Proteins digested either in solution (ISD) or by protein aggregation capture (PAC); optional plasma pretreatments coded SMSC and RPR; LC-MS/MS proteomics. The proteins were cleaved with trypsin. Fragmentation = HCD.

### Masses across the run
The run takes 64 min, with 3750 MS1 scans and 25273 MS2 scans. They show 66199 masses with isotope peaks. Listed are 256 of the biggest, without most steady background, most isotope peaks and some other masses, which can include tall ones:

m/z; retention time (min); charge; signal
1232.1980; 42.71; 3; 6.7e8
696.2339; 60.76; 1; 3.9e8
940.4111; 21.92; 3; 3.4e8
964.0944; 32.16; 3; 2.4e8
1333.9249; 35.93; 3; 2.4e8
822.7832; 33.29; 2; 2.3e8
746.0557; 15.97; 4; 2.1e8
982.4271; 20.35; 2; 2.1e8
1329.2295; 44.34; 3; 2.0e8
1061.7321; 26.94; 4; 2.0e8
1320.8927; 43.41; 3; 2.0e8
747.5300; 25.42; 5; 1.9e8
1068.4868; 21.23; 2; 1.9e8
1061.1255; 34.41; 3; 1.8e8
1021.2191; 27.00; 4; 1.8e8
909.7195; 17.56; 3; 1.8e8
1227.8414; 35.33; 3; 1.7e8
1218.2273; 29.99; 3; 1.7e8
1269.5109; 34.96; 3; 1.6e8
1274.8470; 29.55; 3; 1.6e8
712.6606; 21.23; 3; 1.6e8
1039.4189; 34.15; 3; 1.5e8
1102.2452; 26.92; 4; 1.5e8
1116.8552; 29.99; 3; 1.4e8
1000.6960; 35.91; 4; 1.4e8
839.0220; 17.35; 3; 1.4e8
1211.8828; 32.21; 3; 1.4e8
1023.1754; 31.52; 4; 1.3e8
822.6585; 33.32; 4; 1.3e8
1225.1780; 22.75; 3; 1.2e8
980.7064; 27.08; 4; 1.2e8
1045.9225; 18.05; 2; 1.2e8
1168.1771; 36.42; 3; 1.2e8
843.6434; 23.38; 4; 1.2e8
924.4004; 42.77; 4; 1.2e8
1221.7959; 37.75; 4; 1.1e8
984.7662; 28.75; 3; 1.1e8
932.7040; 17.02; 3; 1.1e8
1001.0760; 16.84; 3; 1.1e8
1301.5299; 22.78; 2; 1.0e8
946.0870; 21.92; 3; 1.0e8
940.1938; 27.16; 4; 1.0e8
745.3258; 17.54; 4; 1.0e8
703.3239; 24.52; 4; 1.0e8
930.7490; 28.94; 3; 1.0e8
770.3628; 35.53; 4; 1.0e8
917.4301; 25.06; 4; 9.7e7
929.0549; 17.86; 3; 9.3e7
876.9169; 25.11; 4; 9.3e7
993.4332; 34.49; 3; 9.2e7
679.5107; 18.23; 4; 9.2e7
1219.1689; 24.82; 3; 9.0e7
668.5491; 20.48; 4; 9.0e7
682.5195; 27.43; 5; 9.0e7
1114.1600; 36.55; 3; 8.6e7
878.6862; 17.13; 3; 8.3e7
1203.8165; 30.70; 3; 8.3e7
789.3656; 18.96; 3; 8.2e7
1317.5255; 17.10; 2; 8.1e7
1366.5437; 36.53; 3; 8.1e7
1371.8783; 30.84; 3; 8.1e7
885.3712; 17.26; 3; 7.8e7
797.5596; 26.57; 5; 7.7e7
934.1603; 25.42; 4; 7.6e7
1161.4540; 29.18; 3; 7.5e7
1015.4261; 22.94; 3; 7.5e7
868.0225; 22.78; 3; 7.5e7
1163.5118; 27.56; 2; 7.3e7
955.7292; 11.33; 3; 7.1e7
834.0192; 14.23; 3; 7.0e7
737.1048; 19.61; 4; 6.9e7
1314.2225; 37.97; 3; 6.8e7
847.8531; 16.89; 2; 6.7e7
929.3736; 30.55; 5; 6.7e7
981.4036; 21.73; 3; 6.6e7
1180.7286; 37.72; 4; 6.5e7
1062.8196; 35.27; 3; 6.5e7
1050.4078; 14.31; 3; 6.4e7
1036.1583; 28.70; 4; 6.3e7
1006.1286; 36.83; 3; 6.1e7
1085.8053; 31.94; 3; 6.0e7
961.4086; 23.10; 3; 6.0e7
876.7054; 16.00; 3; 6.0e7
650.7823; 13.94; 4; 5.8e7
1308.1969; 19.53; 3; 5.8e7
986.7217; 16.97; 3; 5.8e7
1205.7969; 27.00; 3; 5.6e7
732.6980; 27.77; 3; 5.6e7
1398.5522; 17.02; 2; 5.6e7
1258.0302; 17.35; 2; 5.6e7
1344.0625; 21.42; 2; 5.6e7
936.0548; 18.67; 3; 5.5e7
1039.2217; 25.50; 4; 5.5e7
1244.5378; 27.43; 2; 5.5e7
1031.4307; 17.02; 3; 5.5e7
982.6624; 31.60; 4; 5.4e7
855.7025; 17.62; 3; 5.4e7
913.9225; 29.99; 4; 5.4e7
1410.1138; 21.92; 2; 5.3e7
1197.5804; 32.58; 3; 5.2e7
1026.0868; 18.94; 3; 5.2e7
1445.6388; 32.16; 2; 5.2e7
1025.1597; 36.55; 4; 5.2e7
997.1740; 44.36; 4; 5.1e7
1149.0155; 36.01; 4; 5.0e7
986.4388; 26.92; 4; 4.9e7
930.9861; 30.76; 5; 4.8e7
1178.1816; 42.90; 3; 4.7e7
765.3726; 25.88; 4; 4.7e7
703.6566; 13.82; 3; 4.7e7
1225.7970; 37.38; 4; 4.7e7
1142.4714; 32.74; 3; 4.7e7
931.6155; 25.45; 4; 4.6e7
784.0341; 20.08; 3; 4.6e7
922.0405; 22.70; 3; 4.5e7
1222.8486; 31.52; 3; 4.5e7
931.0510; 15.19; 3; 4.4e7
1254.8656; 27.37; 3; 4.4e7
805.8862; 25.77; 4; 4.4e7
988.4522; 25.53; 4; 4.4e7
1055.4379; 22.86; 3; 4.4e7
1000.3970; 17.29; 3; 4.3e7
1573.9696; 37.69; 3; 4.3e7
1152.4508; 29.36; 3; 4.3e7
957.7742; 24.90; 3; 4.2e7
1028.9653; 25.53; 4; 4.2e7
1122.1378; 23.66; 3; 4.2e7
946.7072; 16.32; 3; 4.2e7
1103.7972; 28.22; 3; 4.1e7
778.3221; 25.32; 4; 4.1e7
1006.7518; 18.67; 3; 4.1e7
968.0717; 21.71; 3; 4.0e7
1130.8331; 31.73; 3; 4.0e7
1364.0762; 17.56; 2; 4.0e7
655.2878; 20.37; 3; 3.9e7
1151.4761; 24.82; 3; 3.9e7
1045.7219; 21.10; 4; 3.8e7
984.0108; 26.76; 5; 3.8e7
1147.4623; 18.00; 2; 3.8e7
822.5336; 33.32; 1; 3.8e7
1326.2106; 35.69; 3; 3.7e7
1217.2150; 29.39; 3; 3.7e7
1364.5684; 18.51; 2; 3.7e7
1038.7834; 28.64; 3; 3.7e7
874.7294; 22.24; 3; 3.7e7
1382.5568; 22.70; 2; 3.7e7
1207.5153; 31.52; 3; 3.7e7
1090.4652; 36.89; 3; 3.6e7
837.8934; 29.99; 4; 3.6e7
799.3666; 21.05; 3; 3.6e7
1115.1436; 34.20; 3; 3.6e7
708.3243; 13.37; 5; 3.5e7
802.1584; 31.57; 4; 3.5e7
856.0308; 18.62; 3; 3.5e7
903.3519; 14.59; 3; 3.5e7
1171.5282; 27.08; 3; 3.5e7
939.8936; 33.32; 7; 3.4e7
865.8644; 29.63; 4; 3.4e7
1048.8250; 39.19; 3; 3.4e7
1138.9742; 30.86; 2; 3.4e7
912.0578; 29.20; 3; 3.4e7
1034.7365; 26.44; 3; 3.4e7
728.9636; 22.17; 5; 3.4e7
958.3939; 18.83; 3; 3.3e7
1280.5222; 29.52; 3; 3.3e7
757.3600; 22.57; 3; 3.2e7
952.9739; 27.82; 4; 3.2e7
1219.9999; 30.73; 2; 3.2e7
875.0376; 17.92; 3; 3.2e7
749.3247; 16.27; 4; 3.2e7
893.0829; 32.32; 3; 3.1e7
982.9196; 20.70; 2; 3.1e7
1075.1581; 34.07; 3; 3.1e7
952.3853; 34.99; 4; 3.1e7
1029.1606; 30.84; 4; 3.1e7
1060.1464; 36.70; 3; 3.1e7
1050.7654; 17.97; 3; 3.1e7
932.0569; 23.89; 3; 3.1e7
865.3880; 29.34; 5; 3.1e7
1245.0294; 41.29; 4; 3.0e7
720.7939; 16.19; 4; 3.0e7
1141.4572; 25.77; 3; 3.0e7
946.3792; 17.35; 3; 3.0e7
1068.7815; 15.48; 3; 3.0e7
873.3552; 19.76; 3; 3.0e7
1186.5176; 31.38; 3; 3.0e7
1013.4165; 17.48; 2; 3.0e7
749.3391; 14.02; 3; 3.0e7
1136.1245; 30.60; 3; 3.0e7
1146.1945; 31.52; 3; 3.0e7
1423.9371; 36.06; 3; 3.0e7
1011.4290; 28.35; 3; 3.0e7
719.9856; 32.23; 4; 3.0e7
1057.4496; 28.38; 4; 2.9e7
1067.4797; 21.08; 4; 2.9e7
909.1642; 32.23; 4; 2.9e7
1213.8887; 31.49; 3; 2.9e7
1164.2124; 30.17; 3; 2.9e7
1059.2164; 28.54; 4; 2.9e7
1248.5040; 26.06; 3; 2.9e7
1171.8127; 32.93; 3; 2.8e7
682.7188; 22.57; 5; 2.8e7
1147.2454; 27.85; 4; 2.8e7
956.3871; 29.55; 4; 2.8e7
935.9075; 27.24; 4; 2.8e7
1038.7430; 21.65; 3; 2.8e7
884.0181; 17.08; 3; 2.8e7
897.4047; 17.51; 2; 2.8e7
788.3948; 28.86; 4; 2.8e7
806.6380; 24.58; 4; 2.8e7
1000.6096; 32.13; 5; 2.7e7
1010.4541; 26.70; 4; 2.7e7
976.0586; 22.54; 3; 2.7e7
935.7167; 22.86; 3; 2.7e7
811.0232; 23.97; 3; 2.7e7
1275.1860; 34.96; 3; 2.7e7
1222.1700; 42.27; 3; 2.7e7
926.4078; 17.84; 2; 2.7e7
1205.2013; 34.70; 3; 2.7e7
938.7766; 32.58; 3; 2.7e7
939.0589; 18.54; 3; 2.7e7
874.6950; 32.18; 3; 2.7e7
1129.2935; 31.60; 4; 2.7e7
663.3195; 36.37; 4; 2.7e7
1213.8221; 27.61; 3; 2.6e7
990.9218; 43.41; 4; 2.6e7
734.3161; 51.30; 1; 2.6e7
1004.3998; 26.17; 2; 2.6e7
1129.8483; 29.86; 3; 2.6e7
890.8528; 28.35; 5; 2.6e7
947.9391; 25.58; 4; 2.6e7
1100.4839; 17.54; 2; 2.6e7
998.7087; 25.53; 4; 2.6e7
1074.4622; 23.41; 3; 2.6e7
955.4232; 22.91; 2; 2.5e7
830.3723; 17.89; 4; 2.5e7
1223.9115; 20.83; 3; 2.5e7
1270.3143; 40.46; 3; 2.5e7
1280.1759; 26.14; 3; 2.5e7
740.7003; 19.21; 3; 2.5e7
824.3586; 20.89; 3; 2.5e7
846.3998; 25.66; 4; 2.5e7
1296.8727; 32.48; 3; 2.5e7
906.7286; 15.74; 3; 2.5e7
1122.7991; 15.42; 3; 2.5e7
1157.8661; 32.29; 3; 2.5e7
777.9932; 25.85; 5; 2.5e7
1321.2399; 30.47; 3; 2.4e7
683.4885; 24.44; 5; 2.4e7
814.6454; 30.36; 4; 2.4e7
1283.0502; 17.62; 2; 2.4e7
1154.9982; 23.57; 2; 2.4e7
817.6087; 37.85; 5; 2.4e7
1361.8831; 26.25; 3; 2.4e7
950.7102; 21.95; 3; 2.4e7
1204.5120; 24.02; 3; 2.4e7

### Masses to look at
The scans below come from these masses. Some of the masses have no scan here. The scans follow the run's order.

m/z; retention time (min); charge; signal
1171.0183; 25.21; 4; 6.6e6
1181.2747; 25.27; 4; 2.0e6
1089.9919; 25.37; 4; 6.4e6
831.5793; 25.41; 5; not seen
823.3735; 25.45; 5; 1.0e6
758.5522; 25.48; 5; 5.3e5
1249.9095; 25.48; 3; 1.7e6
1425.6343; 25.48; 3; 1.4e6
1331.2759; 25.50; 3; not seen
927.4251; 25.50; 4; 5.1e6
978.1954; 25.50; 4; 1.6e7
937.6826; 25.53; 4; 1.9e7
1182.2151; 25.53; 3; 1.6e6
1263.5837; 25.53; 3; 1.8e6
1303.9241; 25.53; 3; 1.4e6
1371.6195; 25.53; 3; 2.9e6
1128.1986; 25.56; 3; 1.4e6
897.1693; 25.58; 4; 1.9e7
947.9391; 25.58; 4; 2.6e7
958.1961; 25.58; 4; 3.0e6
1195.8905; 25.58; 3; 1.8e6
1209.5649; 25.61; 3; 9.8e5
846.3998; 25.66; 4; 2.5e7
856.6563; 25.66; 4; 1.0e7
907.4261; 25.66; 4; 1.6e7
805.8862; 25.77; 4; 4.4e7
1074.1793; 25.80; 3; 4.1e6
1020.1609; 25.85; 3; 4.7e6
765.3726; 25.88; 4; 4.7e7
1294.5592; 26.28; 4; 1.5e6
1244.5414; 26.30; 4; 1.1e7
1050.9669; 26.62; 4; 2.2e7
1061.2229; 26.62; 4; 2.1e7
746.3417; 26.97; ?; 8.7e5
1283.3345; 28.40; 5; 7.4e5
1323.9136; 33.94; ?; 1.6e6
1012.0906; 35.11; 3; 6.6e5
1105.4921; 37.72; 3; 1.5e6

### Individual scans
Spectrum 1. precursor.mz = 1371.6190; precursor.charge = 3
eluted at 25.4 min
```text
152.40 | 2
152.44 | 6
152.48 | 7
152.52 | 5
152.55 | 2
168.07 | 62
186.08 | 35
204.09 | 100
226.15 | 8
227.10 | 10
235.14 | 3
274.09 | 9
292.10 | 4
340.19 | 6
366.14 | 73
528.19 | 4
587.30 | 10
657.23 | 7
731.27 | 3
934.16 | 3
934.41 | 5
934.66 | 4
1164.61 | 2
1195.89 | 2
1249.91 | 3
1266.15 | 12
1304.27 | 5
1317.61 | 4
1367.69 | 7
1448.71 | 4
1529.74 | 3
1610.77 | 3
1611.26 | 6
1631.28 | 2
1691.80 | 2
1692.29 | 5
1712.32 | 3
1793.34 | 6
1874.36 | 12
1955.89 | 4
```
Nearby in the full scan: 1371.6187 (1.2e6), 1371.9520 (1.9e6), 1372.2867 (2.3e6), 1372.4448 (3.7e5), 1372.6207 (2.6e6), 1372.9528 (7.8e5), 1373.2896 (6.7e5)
Marked peaks: -
Peptide: no peptide assigned

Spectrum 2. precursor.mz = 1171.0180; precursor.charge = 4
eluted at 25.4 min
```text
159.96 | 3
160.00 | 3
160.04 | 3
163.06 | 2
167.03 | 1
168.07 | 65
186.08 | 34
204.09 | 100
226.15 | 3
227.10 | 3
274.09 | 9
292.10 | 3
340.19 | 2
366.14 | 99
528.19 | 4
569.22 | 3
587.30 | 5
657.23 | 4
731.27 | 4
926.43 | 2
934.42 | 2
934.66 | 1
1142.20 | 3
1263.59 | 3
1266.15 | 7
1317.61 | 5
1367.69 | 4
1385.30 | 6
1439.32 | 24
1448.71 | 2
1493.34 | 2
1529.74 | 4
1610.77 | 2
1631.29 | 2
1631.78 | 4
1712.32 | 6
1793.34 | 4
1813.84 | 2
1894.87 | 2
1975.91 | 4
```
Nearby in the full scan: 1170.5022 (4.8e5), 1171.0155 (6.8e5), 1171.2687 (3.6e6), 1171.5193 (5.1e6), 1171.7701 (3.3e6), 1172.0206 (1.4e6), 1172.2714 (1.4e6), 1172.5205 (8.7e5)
Marked peaks: -
Peptide: unidentified

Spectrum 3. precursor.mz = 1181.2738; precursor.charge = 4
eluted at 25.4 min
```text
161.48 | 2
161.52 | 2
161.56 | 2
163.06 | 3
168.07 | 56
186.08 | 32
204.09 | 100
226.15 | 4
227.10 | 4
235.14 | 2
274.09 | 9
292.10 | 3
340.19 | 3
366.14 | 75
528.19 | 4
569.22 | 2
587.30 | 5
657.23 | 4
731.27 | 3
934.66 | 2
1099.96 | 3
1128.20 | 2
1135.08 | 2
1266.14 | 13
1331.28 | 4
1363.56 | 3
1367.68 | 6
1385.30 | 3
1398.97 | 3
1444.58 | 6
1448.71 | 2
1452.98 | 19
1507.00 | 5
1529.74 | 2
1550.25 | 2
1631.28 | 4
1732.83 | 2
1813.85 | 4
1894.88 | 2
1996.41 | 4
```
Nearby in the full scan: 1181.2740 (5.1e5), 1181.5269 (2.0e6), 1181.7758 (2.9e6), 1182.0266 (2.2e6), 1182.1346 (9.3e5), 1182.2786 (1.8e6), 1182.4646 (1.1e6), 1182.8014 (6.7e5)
Marked peaks: -
Peptide: unknown

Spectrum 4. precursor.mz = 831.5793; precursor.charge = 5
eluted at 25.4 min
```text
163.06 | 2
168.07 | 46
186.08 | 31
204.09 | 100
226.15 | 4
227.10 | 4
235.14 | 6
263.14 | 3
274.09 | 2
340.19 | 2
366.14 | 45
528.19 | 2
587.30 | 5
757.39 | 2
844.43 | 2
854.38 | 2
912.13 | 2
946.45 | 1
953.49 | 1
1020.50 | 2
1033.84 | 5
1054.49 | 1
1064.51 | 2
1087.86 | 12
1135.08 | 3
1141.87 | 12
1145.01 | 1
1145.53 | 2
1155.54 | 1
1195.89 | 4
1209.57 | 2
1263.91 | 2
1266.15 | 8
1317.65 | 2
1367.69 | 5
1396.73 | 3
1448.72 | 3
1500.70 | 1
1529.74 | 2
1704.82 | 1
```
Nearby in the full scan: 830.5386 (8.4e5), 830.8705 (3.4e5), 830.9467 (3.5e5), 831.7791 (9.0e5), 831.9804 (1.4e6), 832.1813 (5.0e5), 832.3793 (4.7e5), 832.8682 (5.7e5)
Marked peaks: -
Peptide: no confident match

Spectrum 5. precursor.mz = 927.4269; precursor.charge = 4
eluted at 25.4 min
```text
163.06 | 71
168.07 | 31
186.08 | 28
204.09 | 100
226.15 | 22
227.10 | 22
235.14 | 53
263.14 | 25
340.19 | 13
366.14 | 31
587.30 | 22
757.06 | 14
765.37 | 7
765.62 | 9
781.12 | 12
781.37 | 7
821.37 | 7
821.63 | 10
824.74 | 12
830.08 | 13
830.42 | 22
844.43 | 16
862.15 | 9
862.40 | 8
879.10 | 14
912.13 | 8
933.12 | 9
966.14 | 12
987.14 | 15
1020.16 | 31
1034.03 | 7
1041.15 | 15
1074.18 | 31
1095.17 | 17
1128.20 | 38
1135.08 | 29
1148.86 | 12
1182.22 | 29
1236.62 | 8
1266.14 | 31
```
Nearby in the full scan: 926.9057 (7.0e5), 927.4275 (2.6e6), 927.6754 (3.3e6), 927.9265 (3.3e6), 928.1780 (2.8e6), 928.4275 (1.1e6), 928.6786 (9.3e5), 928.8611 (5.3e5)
Marked peaks: -
Peptide: not identified

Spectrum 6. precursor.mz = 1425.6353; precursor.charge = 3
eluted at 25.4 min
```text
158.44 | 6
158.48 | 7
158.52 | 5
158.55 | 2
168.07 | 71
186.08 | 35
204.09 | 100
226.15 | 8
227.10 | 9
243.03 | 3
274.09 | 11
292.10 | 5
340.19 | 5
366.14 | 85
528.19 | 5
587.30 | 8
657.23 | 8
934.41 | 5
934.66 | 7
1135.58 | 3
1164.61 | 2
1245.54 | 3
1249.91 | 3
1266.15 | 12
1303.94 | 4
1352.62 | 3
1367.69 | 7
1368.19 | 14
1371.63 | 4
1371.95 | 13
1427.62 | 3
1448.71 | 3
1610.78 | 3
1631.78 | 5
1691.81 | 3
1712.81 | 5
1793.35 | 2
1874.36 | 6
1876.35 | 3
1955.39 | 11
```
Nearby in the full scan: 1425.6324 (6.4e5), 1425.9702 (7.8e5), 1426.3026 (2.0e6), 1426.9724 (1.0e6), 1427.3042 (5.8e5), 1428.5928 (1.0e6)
Marked peaks: -
Peptide: no reliable match

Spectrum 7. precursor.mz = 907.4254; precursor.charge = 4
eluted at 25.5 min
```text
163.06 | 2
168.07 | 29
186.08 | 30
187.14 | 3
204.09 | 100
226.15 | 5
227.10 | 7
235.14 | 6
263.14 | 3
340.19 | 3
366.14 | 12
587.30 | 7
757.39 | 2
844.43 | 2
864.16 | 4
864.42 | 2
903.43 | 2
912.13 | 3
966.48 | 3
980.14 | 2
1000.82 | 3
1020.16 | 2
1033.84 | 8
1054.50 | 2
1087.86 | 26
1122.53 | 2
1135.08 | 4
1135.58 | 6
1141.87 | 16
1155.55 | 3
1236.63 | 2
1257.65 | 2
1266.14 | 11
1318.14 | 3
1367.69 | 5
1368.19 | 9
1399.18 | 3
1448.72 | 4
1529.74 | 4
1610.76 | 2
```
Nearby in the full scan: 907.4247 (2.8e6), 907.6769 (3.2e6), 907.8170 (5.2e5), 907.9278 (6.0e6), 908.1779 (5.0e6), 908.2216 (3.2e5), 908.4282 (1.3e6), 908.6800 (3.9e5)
Marked peaks: -
Peptide: unknown

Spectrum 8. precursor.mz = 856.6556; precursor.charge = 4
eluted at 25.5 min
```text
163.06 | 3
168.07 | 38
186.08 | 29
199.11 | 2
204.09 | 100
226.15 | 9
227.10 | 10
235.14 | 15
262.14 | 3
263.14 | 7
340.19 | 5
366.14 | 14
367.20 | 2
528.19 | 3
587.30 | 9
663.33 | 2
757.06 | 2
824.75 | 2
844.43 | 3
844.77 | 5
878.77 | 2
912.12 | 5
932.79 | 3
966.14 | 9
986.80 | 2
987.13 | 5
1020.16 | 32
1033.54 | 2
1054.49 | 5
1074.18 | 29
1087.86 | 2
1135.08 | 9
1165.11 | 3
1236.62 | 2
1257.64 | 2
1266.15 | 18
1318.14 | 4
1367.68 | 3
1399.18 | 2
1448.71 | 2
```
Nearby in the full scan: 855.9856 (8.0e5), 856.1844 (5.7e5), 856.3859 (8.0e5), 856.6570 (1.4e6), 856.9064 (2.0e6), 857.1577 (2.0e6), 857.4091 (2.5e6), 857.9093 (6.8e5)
Marked peaks: -
Peptide: not identified

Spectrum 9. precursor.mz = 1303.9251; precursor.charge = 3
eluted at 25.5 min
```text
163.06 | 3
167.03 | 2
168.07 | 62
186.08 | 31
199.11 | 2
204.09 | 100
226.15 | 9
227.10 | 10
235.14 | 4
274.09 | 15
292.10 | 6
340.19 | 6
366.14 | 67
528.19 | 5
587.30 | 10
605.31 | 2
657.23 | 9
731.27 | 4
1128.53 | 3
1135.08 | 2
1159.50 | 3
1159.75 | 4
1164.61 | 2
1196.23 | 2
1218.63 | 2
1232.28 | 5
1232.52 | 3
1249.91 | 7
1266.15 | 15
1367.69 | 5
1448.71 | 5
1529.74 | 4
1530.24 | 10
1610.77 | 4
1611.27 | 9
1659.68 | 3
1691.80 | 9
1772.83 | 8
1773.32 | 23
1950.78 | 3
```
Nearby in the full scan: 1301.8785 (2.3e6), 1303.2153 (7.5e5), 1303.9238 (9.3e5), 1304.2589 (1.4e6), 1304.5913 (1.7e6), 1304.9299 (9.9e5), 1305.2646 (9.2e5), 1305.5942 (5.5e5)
Marked peaks: -
Peptide: no reliable match

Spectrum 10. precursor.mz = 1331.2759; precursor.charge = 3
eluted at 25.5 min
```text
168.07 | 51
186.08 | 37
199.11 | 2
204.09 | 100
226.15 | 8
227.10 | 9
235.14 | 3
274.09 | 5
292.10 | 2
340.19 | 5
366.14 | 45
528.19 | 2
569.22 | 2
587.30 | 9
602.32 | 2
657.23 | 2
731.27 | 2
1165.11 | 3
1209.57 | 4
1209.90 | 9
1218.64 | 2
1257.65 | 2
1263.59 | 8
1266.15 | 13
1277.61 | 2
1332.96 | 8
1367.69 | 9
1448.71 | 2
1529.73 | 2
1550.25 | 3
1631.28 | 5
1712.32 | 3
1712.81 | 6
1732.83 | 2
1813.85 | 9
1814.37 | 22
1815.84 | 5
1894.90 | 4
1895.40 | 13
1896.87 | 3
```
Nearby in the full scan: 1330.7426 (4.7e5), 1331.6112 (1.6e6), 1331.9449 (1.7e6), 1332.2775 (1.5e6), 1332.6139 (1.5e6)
Marked peaks: -
Peptide: not identified

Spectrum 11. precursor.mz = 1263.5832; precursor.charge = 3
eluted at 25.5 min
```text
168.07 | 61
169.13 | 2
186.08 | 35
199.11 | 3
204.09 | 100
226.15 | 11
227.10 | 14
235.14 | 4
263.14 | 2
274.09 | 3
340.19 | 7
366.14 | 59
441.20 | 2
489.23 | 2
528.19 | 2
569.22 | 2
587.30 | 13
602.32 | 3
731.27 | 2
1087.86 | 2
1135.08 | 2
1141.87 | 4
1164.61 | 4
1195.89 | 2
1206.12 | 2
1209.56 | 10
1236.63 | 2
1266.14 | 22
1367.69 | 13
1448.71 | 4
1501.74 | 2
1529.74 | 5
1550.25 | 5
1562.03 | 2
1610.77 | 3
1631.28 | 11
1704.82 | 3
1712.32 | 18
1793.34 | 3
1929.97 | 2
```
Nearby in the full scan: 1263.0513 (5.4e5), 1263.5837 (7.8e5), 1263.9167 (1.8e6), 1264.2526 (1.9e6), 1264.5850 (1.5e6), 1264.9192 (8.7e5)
Marked peaks:
168.07	ox HexNAc-2H2O
186.08	ox HexNAc-H2O
199.11	int PE-28
204.09	ox HexNAc
226.15	int PK
227.10	int PE
235.14	a2
263.14	b2
340.19	int PEL
366.14	ox HexHexNAc
441.20	int PVED
489.23	b4
528.19	ox Hex2HexNAc
587.30	y5
602.32	b5
1164.61	Y0(2+)
1266.14	Y1(2+)
1367.69	Y2(2+)
1448.71	Y3(2+)
1501.74	y14
1529.74	Y4(2+)
1610.77	Y5(2+)
Peptide: VYPELPKPSISSN[Glycan:HexNAc4Hex4]NSKPVEDK, fairly high

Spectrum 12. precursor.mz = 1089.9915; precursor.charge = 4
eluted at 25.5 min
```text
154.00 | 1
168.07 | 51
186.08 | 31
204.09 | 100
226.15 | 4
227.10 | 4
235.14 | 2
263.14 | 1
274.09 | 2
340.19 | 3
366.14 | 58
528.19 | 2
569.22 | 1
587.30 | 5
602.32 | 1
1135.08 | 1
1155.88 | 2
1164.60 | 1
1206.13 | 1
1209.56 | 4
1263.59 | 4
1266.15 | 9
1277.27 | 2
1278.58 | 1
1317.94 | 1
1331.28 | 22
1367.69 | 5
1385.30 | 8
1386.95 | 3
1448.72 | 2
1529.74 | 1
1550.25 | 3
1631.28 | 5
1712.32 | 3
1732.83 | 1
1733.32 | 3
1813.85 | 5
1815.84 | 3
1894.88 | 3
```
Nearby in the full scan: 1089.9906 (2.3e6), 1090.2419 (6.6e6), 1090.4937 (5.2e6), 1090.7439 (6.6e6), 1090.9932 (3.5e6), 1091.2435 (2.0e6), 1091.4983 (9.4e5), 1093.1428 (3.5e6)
Marked peaks: -
Peptide: no peptide assigned

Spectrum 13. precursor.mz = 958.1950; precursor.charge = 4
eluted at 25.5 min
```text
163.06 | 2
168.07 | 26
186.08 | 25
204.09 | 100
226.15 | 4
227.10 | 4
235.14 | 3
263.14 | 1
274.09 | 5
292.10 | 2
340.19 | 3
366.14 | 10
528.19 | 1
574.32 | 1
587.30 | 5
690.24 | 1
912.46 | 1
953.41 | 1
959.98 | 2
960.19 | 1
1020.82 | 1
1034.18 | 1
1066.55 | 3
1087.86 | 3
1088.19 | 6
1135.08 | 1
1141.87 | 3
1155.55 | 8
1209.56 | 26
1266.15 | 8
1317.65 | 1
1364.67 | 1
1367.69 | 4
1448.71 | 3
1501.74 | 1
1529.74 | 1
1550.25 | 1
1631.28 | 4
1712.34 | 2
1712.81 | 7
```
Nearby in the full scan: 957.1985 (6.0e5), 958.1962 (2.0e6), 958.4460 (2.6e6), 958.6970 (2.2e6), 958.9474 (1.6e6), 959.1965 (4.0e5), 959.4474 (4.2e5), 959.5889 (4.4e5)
Marked peaks:
168.07	ox HexNAc-2H2O
186.08	ox HexNAc-H2O
204.09	ox HexNAc
226.15	int PK
227.10	int PE
235.14	a2
263.14	b2
340.19	int PEL
366.14	ox HexHexNAc
528.19	ox Hex2HexNAc
587.30	y5
1266.15	Y1(2+)
1317.65	y12
1367.69	Y2(2+)
1448.71	Y3(2+)
1501.74	y14
1529.74	Y4(2+)
Peptide: VYPELPKPSISSNNSKPVEDK carrying about 1502 Da of N-glycan of unsettled composition, fairly high

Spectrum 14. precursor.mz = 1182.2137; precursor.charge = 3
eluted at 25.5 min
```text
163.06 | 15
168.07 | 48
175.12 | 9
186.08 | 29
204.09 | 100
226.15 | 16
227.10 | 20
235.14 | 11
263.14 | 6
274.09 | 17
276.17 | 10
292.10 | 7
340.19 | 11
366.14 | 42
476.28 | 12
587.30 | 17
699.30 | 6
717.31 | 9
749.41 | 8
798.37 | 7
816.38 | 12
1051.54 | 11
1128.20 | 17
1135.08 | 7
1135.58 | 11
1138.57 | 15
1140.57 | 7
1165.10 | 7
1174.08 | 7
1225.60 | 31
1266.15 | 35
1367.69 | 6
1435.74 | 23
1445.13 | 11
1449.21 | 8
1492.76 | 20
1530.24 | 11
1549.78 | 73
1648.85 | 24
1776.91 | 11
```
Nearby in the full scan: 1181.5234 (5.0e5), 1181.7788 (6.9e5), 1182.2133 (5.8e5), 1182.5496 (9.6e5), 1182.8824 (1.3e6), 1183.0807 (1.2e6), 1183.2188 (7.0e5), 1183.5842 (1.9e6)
Marked peaks: -
Peptide: none found

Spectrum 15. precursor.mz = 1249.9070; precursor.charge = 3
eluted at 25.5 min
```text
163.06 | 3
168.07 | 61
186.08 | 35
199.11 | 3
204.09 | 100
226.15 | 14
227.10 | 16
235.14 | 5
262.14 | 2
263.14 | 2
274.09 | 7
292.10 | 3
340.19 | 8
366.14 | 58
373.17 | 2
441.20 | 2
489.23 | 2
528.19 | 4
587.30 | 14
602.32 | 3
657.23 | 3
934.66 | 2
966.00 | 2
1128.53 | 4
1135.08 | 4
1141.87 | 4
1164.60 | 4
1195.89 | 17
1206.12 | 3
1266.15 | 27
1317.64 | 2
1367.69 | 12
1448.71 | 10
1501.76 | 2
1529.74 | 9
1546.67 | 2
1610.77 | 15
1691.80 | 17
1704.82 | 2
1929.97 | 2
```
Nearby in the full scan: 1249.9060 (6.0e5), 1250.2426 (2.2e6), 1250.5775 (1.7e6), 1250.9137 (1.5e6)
Marked peaks:
168.07	ox HexNAc-2H2O
186.08	ox HexNAc-H2O
199.11	int PE-28
204.09	ox HexNAc
226.15	int PK
227.10	int PE
235.14	a2
262.14	y2
263.14	b2
340.19	int PEL
366.14	ox HexHexNAc
373.17	y3-18
441.20	int PVED
489.23	b4
528.19	ox Hex2HexNAc
587.30	y5
602.32	b5
1164.60	Y0(2+)
1266.15	Y1(2+)
1367.69	Y2(2+)
1448.71	Y3(2+)
1501.76	y14
1529.74	Y4(2+)
1610.77	Y5(2+)
Peptide: VYPELPKPSISSNNSKPVEDK with an N-glycan of about 1419 Da, composition not settled, fairly high

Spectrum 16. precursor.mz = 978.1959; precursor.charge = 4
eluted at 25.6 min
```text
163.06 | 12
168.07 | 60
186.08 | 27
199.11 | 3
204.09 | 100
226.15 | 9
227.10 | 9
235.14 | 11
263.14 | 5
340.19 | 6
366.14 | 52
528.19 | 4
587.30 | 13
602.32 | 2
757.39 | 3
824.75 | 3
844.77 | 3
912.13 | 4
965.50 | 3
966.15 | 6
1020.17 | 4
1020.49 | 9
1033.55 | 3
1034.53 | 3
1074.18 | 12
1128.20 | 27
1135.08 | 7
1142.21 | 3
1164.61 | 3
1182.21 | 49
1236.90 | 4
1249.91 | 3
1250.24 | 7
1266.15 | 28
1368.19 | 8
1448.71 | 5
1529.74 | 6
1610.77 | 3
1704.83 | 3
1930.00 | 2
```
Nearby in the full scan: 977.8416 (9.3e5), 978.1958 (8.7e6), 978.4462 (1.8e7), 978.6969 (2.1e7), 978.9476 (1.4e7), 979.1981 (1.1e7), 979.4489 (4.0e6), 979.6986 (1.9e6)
Marked peaks: -
Peptide: not identified

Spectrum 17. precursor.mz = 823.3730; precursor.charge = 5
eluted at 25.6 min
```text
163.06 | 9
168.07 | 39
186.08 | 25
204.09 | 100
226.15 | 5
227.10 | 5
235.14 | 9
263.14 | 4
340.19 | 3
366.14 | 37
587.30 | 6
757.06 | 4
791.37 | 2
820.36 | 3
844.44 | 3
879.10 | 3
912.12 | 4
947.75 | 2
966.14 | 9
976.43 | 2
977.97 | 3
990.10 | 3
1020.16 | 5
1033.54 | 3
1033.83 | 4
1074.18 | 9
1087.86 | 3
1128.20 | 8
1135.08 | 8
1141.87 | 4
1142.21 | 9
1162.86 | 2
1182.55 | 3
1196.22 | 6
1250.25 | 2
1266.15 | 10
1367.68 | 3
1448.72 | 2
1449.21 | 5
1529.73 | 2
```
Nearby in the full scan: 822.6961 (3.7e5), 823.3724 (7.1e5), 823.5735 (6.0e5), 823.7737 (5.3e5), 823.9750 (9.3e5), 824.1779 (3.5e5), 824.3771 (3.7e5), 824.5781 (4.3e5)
Marked peaks: -
Peptide: no confident match

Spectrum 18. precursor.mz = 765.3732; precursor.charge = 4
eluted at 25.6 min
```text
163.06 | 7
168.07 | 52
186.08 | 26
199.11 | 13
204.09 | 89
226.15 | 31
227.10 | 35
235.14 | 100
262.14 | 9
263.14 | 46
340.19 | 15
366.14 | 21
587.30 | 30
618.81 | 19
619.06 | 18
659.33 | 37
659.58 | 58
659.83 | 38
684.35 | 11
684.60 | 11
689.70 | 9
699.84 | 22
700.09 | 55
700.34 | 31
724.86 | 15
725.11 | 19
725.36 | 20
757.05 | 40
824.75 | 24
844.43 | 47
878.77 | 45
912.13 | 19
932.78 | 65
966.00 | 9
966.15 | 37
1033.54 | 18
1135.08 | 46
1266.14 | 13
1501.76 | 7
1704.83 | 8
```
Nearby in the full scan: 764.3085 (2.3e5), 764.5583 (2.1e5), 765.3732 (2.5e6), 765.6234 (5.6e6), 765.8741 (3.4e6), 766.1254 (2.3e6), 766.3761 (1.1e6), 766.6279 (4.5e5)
Marked peaks:
168.07	ox HexNAc-2H2O
186.08	ox HexNAc-H2O
199.11	int PE-28
204.09	ox HexNAc
226.15	int PK
227.10	int PE
235.14	a2
262.14	y2
263.14	b2
340.19	int PEL
366.14	ox HexHexNAc
587.30	y5
684.35	Y2(4+)
684.60	Y2(4+) M+1
689.70	b19(3+)
724.86	Y3(4+)
725.11	Y3(4+) M+1
725.36	Y3(4+) M+2
844.43	Y1(3+)
912.13	Y2(3+)
966.15	Y3(3+)
1033.54	y19(2+)
1266.14	Y1(2+)
1501.76	y14
Peptide: VYPELPKPSISSN[Glycan:HexNAc2Hex2]NSKPVEDK, fairly high

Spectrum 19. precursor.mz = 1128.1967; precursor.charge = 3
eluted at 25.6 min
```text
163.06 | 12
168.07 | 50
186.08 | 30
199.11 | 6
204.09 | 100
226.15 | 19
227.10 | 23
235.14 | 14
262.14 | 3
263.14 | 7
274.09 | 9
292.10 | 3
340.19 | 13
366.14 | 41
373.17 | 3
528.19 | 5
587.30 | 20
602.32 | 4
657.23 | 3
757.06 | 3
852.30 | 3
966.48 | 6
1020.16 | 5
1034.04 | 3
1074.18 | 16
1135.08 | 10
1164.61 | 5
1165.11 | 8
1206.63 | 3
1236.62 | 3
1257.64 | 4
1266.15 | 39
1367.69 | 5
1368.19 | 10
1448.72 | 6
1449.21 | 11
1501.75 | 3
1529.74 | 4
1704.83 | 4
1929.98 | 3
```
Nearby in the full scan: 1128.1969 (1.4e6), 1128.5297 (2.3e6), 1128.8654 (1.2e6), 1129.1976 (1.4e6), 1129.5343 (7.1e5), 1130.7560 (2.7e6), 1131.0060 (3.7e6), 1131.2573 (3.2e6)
Marked peaks:
168.07	ox HexNAc-2H2O
186.08	ox HexNAc-H2O
199.11	int PE-28
204.09	ox HexNAc
226.15	int PK
227.10	int PE
235.14	a2
262.14	y2
263.14	b2
340.19	int PEL
366.14	ox HexHexNAc
373.17	y3-18
528.19	ox Hex2HexNAc
587.30	y5
602.32	b5
1020.16	Y4(3+)
1034.04	b19(2+)
1074.18	Y5(3+)
1164.61	Y0(2+)
1165.11	Y0(2+) M+1
1266.15	Y1(2+)
1367.69	Y2(2+)
1368.19	Y2(2+) M+1
1448.72	Y3(2+)
1449.21	Y3(2+) M+1
1501.75	y14
1529.74	Y4(2+)
Peptide: VYPELPKPSISSNNSKPVEDK plus an N-glycan near 1054 Da; its composition is open, fairly high

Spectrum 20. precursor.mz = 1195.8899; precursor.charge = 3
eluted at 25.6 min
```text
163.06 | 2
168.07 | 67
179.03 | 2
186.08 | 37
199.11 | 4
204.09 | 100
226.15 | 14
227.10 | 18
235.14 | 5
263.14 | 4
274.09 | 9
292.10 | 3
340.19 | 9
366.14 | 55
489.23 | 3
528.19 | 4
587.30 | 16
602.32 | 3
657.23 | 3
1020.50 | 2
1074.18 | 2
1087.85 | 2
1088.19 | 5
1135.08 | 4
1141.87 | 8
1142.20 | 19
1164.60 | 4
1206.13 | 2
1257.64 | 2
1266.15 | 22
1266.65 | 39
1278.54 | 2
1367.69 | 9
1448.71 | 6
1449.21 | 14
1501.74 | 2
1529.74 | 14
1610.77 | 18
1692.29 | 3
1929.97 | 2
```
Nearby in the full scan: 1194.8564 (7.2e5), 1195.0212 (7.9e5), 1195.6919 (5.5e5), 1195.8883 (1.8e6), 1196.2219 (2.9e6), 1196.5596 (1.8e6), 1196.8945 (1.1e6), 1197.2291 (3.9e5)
Marked peaks:
168.07	ox HexNAc-2H2O
186.08	ox HexNAc-H2O
199.11	int PE-28
204.09	ox HexNAc
226.15	int PK
227.10	int PE
235.14	a2
263.14	b2
340.19	int PEL
366.14	ox HexHexNAc
489.23	b4
528.19	ox Hex2HexNAc
587.30	y5
602.32	b5
1074.18	Y5(3+)
1164.60	Y0(2+)
1266.15	Y1(2+)
1266.65	Y1(2+) M+1
1367.69	Y2(2+)
1448.71	Y3(2+)
1449.21	Y3(2+) M+1
1501.74	y14
1529.74	Y4(2+)
1610.77	Y5(2+)
Peptide: VYPELPKPSISSNNSKPVEDK plus an N-glycan near 1257 Da; its composition is open, fairly high

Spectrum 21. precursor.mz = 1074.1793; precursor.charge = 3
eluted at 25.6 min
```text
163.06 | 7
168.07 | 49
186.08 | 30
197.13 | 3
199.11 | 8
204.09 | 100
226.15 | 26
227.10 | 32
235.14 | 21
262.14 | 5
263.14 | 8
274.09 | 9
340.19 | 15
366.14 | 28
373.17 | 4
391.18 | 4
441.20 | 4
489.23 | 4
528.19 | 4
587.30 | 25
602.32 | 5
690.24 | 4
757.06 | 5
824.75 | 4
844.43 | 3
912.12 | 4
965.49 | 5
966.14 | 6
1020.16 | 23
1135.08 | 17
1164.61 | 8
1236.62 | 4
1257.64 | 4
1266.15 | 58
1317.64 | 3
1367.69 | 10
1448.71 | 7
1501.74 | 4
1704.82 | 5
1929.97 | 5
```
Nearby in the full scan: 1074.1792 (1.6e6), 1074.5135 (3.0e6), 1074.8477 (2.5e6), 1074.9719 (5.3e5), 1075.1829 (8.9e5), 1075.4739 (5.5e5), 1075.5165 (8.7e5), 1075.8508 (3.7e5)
Marked peaks:
168.07	ox HexNAc-2H2O
186.08	ox HexNAc-H2O
197.13	int PV
199.11	int PE-28
204.09	ox HexNAc
226.15	int PK
227.10	int PE
235.14	a2
262.14	y2
263.14	b2
340.19	int PEL
366.14	ox HexHexNAc
373.17	y3-18
391.18	y3
441.20	int PVED
489.23	b4
528.19	ox Hex2HexNAc
587.30	y5
602.32	b5
844.43	Y1(3+)
912.12	Y2(3+)
966.14	Y3(3+)
1020.16	Y4(3+)
1164.61	Y0(2+)
1266.15	Y1(2+)
1367.69	Y2(2+)
1448.71	Y3(2+)
1501.74	y14
Peptide: VYPELPKPSISSN[Glycan:HexNAc2Hex3]NSKPVEDK, fairly high

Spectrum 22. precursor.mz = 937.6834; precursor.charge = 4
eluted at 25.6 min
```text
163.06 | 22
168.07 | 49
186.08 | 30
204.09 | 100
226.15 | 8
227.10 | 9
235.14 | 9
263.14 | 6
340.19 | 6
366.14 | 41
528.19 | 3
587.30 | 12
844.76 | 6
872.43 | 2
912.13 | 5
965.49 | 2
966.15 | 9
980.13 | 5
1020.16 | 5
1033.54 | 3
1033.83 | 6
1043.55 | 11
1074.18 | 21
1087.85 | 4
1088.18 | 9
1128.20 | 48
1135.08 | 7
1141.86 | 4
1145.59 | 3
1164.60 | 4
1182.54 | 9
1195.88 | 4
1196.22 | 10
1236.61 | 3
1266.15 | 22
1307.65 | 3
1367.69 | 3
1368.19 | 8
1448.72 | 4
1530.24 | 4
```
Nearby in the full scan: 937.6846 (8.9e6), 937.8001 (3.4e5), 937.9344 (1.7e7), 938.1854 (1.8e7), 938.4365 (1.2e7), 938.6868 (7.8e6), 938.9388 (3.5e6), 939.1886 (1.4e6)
Marked peaks: -
Peptide: unknown

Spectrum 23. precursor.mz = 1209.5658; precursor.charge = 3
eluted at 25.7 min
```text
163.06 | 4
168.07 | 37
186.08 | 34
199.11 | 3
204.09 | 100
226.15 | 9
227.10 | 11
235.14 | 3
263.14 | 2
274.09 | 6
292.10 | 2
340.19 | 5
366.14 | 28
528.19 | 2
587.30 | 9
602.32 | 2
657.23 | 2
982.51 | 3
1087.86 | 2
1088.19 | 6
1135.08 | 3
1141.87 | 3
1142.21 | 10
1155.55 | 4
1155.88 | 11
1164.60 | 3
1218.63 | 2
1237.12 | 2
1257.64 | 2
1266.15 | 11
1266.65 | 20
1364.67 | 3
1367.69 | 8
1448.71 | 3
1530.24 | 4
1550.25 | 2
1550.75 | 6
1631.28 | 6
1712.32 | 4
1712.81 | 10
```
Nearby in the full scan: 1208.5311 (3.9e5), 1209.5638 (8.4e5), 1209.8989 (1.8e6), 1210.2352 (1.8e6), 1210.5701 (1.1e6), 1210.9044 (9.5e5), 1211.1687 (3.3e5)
Marked peaks: -
Peptide: unknown

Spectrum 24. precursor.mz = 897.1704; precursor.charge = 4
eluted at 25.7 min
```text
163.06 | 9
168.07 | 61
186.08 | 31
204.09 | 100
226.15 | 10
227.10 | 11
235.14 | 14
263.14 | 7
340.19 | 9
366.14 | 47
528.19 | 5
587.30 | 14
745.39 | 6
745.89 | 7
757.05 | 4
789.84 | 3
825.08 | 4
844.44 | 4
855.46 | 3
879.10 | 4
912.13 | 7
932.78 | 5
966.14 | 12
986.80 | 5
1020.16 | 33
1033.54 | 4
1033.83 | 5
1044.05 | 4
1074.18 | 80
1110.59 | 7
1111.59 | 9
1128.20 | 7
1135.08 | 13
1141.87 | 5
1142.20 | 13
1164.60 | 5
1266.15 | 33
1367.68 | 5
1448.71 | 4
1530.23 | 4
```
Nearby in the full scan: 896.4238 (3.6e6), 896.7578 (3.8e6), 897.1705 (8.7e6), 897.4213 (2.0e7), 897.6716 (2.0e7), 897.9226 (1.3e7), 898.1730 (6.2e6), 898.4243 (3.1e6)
Marked peaks: -
Peptide: not identified

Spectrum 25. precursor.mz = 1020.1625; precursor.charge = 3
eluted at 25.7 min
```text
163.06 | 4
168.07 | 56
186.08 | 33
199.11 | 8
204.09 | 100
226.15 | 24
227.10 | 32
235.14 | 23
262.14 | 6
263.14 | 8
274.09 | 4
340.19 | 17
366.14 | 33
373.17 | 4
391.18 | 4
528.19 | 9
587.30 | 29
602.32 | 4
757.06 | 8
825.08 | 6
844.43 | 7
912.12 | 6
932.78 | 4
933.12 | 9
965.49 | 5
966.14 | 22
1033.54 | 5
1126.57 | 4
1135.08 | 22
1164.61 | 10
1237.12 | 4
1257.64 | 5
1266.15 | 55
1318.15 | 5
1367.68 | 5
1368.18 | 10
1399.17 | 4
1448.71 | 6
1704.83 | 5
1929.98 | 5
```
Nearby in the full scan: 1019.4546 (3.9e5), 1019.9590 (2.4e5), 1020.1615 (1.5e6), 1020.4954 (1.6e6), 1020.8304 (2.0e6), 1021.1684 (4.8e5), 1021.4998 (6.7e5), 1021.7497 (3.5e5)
Marked peaks:
168.07	ox HexNAc-2H2O
186.08	ox HexNAc-H2O
199.11	int PE-28
204.09	ox HexNAc
226.15	int PK
227.10	int PE
235.14	a2
262.14	y2
263.14	b2
340.19	int PEL
366.14	ox HexHexNAc
373.17	y3-18
391.18	y3
528.19	ox Hex2HexNAc
587.30	y5
602.32	b5
844.43	Y1(3+)
912.12	Y2(3+)
966.14	Y3(3+)
1033.54	y19(2+)
1164.61	Y0(2+)
1266.15	Y1(2+)
1367.68	Y2(2+)
1368.18	Y2(2+) M+1
1448.71	Y3(2+)
Peptide: VYPELPKPSISSN[Glycan:HexNAc2Hex2]NSKPVEDK, fairly high

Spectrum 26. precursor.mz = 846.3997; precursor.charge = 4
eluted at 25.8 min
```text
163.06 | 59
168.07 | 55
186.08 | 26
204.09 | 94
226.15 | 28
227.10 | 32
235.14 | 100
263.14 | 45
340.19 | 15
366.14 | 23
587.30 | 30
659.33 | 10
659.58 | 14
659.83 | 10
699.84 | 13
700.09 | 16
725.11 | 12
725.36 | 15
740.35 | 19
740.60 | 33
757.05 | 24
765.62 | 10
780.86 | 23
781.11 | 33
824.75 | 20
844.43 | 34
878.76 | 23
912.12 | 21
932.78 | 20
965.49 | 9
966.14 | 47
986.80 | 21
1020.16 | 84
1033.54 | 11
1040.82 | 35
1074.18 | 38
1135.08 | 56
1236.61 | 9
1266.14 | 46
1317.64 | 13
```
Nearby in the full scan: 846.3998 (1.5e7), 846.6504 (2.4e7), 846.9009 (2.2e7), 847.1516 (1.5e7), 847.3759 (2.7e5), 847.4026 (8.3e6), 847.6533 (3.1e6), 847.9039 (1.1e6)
Marked peaks: -
Peptide: no reliable match

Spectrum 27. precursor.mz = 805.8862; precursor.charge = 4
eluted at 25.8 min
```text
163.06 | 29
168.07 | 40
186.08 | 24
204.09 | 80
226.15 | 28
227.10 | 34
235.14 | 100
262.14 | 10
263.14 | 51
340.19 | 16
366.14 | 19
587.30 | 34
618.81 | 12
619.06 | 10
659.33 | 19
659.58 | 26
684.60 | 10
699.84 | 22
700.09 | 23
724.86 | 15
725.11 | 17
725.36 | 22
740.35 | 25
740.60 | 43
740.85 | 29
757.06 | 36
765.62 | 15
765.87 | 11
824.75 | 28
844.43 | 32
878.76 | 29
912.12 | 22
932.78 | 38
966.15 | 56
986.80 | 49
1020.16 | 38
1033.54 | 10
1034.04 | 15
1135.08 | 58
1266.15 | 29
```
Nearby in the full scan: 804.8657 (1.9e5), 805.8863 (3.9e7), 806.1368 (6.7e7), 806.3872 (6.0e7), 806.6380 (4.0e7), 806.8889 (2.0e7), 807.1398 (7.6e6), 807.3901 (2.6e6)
Marked peaks:
168.07	ox HexNAc-2H2O
186.08	ox HexNAc-H2O
204.09	ox HexNAc
226.15	int PK
227.10	int PE
235.14	a2
262.14	y2
263.14	b2
340.19	int PEL
366.14	ox HexHexNAc
587.30	y5
724.86	Y3(4+)
725.11	Y3(4+) M+1
725.36	Y3(4+) M+2
844.43	Y1(3+)
912.12	Y2(3+)
966.15	Y3(3+)
1020.16	Y4(3+)
1033.54	y19(2+)
1034.04	b19(2+)
1266.15	Y1(2+)
Peptide: VYPELPKPSISSN[Glycan:HexNAc2Hex3]NSKPVEDK, fairly high

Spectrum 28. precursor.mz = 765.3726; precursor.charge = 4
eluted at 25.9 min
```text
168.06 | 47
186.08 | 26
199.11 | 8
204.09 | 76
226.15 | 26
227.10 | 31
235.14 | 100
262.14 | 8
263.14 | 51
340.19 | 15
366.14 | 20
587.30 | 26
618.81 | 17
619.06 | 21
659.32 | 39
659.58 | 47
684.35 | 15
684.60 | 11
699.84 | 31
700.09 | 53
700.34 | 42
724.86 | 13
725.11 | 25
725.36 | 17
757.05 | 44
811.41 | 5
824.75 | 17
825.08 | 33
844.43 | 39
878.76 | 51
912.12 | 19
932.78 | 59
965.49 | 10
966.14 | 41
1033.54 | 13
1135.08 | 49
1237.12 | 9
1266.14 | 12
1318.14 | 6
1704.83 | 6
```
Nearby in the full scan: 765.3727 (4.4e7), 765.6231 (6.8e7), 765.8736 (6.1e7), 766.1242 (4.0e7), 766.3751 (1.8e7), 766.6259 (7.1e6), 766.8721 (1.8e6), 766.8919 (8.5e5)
Marked peaks:
168.06	ox HexNAc-2H2O
186.08	ox HexNAc-H2O
199.11	int PE-28
204.09	ox HexNAc
226.15	int PK
227.10	int PE
235.14	a2
262.14	y2
263.14	b2
340.19	int PEL
366.14	ox HexHexNAc
587.30	y5
659.32	y12(2+)
684.35	Y2(4+)
684.60	Y2(4+) M+1
724.86	Y3(4+)
725.11	Y3(4+) M+1
725.36	Y3(4+) M+2
844.43	Y1(3+)
912.12	Y2(3+)
966.14	Y3(3+)
1033.54	y19(2+)
1266.14	Y1(2+)
Peptide: VYPELPKPSISSN[Glycan:HexNAc2Hex2]NSKPVEDK, fairly high

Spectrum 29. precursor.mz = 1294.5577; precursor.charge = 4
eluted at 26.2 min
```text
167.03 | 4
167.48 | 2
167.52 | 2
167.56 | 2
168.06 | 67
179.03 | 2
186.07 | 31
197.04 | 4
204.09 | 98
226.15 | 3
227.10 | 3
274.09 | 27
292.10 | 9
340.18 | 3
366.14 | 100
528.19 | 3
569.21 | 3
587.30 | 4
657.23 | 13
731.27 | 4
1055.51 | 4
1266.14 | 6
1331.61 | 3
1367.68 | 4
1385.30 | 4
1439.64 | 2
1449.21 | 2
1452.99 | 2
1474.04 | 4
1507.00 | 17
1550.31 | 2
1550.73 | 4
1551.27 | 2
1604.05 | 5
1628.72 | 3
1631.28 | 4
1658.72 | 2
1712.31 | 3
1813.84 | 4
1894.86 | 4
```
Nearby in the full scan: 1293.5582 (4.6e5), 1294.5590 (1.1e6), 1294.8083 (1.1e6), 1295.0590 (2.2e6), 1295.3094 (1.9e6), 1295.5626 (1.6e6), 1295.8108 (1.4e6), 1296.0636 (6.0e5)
Marked peaks: -
Peptide: unassigned

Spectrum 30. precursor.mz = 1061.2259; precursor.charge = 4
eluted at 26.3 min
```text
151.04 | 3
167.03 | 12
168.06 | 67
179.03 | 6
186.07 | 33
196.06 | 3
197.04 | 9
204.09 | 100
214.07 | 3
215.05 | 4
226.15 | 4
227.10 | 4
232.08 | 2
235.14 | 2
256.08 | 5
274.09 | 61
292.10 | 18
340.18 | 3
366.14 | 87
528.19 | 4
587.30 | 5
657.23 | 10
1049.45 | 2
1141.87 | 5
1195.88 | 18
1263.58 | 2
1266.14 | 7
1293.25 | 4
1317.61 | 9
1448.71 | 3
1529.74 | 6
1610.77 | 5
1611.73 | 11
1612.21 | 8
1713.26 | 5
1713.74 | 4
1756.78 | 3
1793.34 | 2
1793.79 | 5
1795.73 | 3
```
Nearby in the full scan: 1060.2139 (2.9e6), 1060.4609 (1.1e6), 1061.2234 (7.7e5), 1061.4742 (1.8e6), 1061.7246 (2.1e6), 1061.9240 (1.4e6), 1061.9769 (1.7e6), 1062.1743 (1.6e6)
Marked peaks: -
Peptide: none found

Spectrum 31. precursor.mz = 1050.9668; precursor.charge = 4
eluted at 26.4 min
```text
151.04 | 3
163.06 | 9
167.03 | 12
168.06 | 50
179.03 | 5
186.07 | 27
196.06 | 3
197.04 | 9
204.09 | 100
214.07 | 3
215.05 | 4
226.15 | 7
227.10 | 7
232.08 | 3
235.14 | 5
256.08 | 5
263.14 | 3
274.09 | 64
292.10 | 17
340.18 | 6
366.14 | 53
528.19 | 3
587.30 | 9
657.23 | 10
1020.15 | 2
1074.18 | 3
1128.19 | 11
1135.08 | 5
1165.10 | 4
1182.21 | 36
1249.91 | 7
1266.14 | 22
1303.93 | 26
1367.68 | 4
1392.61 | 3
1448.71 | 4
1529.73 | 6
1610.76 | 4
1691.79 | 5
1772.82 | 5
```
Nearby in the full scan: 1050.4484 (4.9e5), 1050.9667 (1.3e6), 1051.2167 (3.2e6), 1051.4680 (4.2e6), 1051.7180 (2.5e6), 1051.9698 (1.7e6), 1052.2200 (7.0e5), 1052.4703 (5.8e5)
Marked peaks: -
Peptide: unassigned

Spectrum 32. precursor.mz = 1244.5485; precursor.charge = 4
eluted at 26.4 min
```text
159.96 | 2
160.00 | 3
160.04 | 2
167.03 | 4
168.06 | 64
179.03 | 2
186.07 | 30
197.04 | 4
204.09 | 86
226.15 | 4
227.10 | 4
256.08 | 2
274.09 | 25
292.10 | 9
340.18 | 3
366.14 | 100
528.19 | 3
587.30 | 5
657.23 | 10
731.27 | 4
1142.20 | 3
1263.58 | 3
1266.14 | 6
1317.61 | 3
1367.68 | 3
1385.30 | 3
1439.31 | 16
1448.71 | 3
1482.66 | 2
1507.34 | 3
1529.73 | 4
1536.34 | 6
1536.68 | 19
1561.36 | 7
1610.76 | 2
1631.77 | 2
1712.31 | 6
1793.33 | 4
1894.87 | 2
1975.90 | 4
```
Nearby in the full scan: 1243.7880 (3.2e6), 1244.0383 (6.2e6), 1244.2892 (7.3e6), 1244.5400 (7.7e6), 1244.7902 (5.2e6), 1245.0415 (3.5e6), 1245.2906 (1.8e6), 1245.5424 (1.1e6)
Marked peaks: -
Peptide: not identified

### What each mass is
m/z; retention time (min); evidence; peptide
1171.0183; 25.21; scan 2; unassigned
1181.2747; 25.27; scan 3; unassigned
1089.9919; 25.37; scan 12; unassigned
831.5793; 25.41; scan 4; unassigned
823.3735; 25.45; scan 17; unassigned
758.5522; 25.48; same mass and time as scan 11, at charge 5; VYPELPKPSISSN[Glycan:HexNAc4Hex4]NSKPVEDK
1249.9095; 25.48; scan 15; VYPELPKPSISSNNSKPVEDK with an N-glycan of about 1419 Da, composition not settled
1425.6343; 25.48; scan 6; unassigned
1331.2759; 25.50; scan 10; unassigned
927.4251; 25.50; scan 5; unassigned
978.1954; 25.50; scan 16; unassigned
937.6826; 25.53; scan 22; unassigned
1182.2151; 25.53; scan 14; unassigned
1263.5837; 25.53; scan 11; VYPELPKPSISSN[Glycan:HexNAc4Hex4]NSKPVEDK
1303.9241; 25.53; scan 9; unassigned
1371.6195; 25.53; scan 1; unassigned
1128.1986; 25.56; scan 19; VYPELPKPSISSNNSKPVEDK plus an N-glycan near 1054 Da; its composition is open
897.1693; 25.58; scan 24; unassigned
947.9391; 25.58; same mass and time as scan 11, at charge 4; VYPELPKPSISSN[Glycan:HexNAc4Hex4]NSKPVEDK
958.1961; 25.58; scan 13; VYPELPKPSISSNNSKPVEDK carrying about 1502 Da of N-glycan of unsettled composition
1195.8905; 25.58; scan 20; VYPELPKPSISSNNSKPVEDK with an N-glycan of about 1257 Da, composition not settled
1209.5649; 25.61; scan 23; unassigned
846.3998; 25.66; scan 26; unassigned
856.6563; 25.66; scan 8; unassigned
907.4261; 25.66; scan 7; unassigned
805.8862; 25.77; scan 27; VYPELPKPSISSN[Glycan:HexNAc2Hex3]NSKPVEDK
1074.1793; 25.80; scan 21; VYPELPKPSISSN[Glycan:HexNAc2Hex3]NSKPVEDK
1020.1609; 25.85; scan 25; VYPELPKPSISSN[Glycan:HexNAc2Hex2]NSKPVEDK
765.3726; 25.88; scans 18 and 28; VYPELPKPSISSN[Glycan:HexNAc2Hex2]NSKPVEDK
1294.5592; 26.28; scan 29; unassigned
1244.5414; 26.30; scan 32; unassigned
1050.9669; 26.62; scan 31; unassigned
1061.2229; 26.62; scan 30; unassigned
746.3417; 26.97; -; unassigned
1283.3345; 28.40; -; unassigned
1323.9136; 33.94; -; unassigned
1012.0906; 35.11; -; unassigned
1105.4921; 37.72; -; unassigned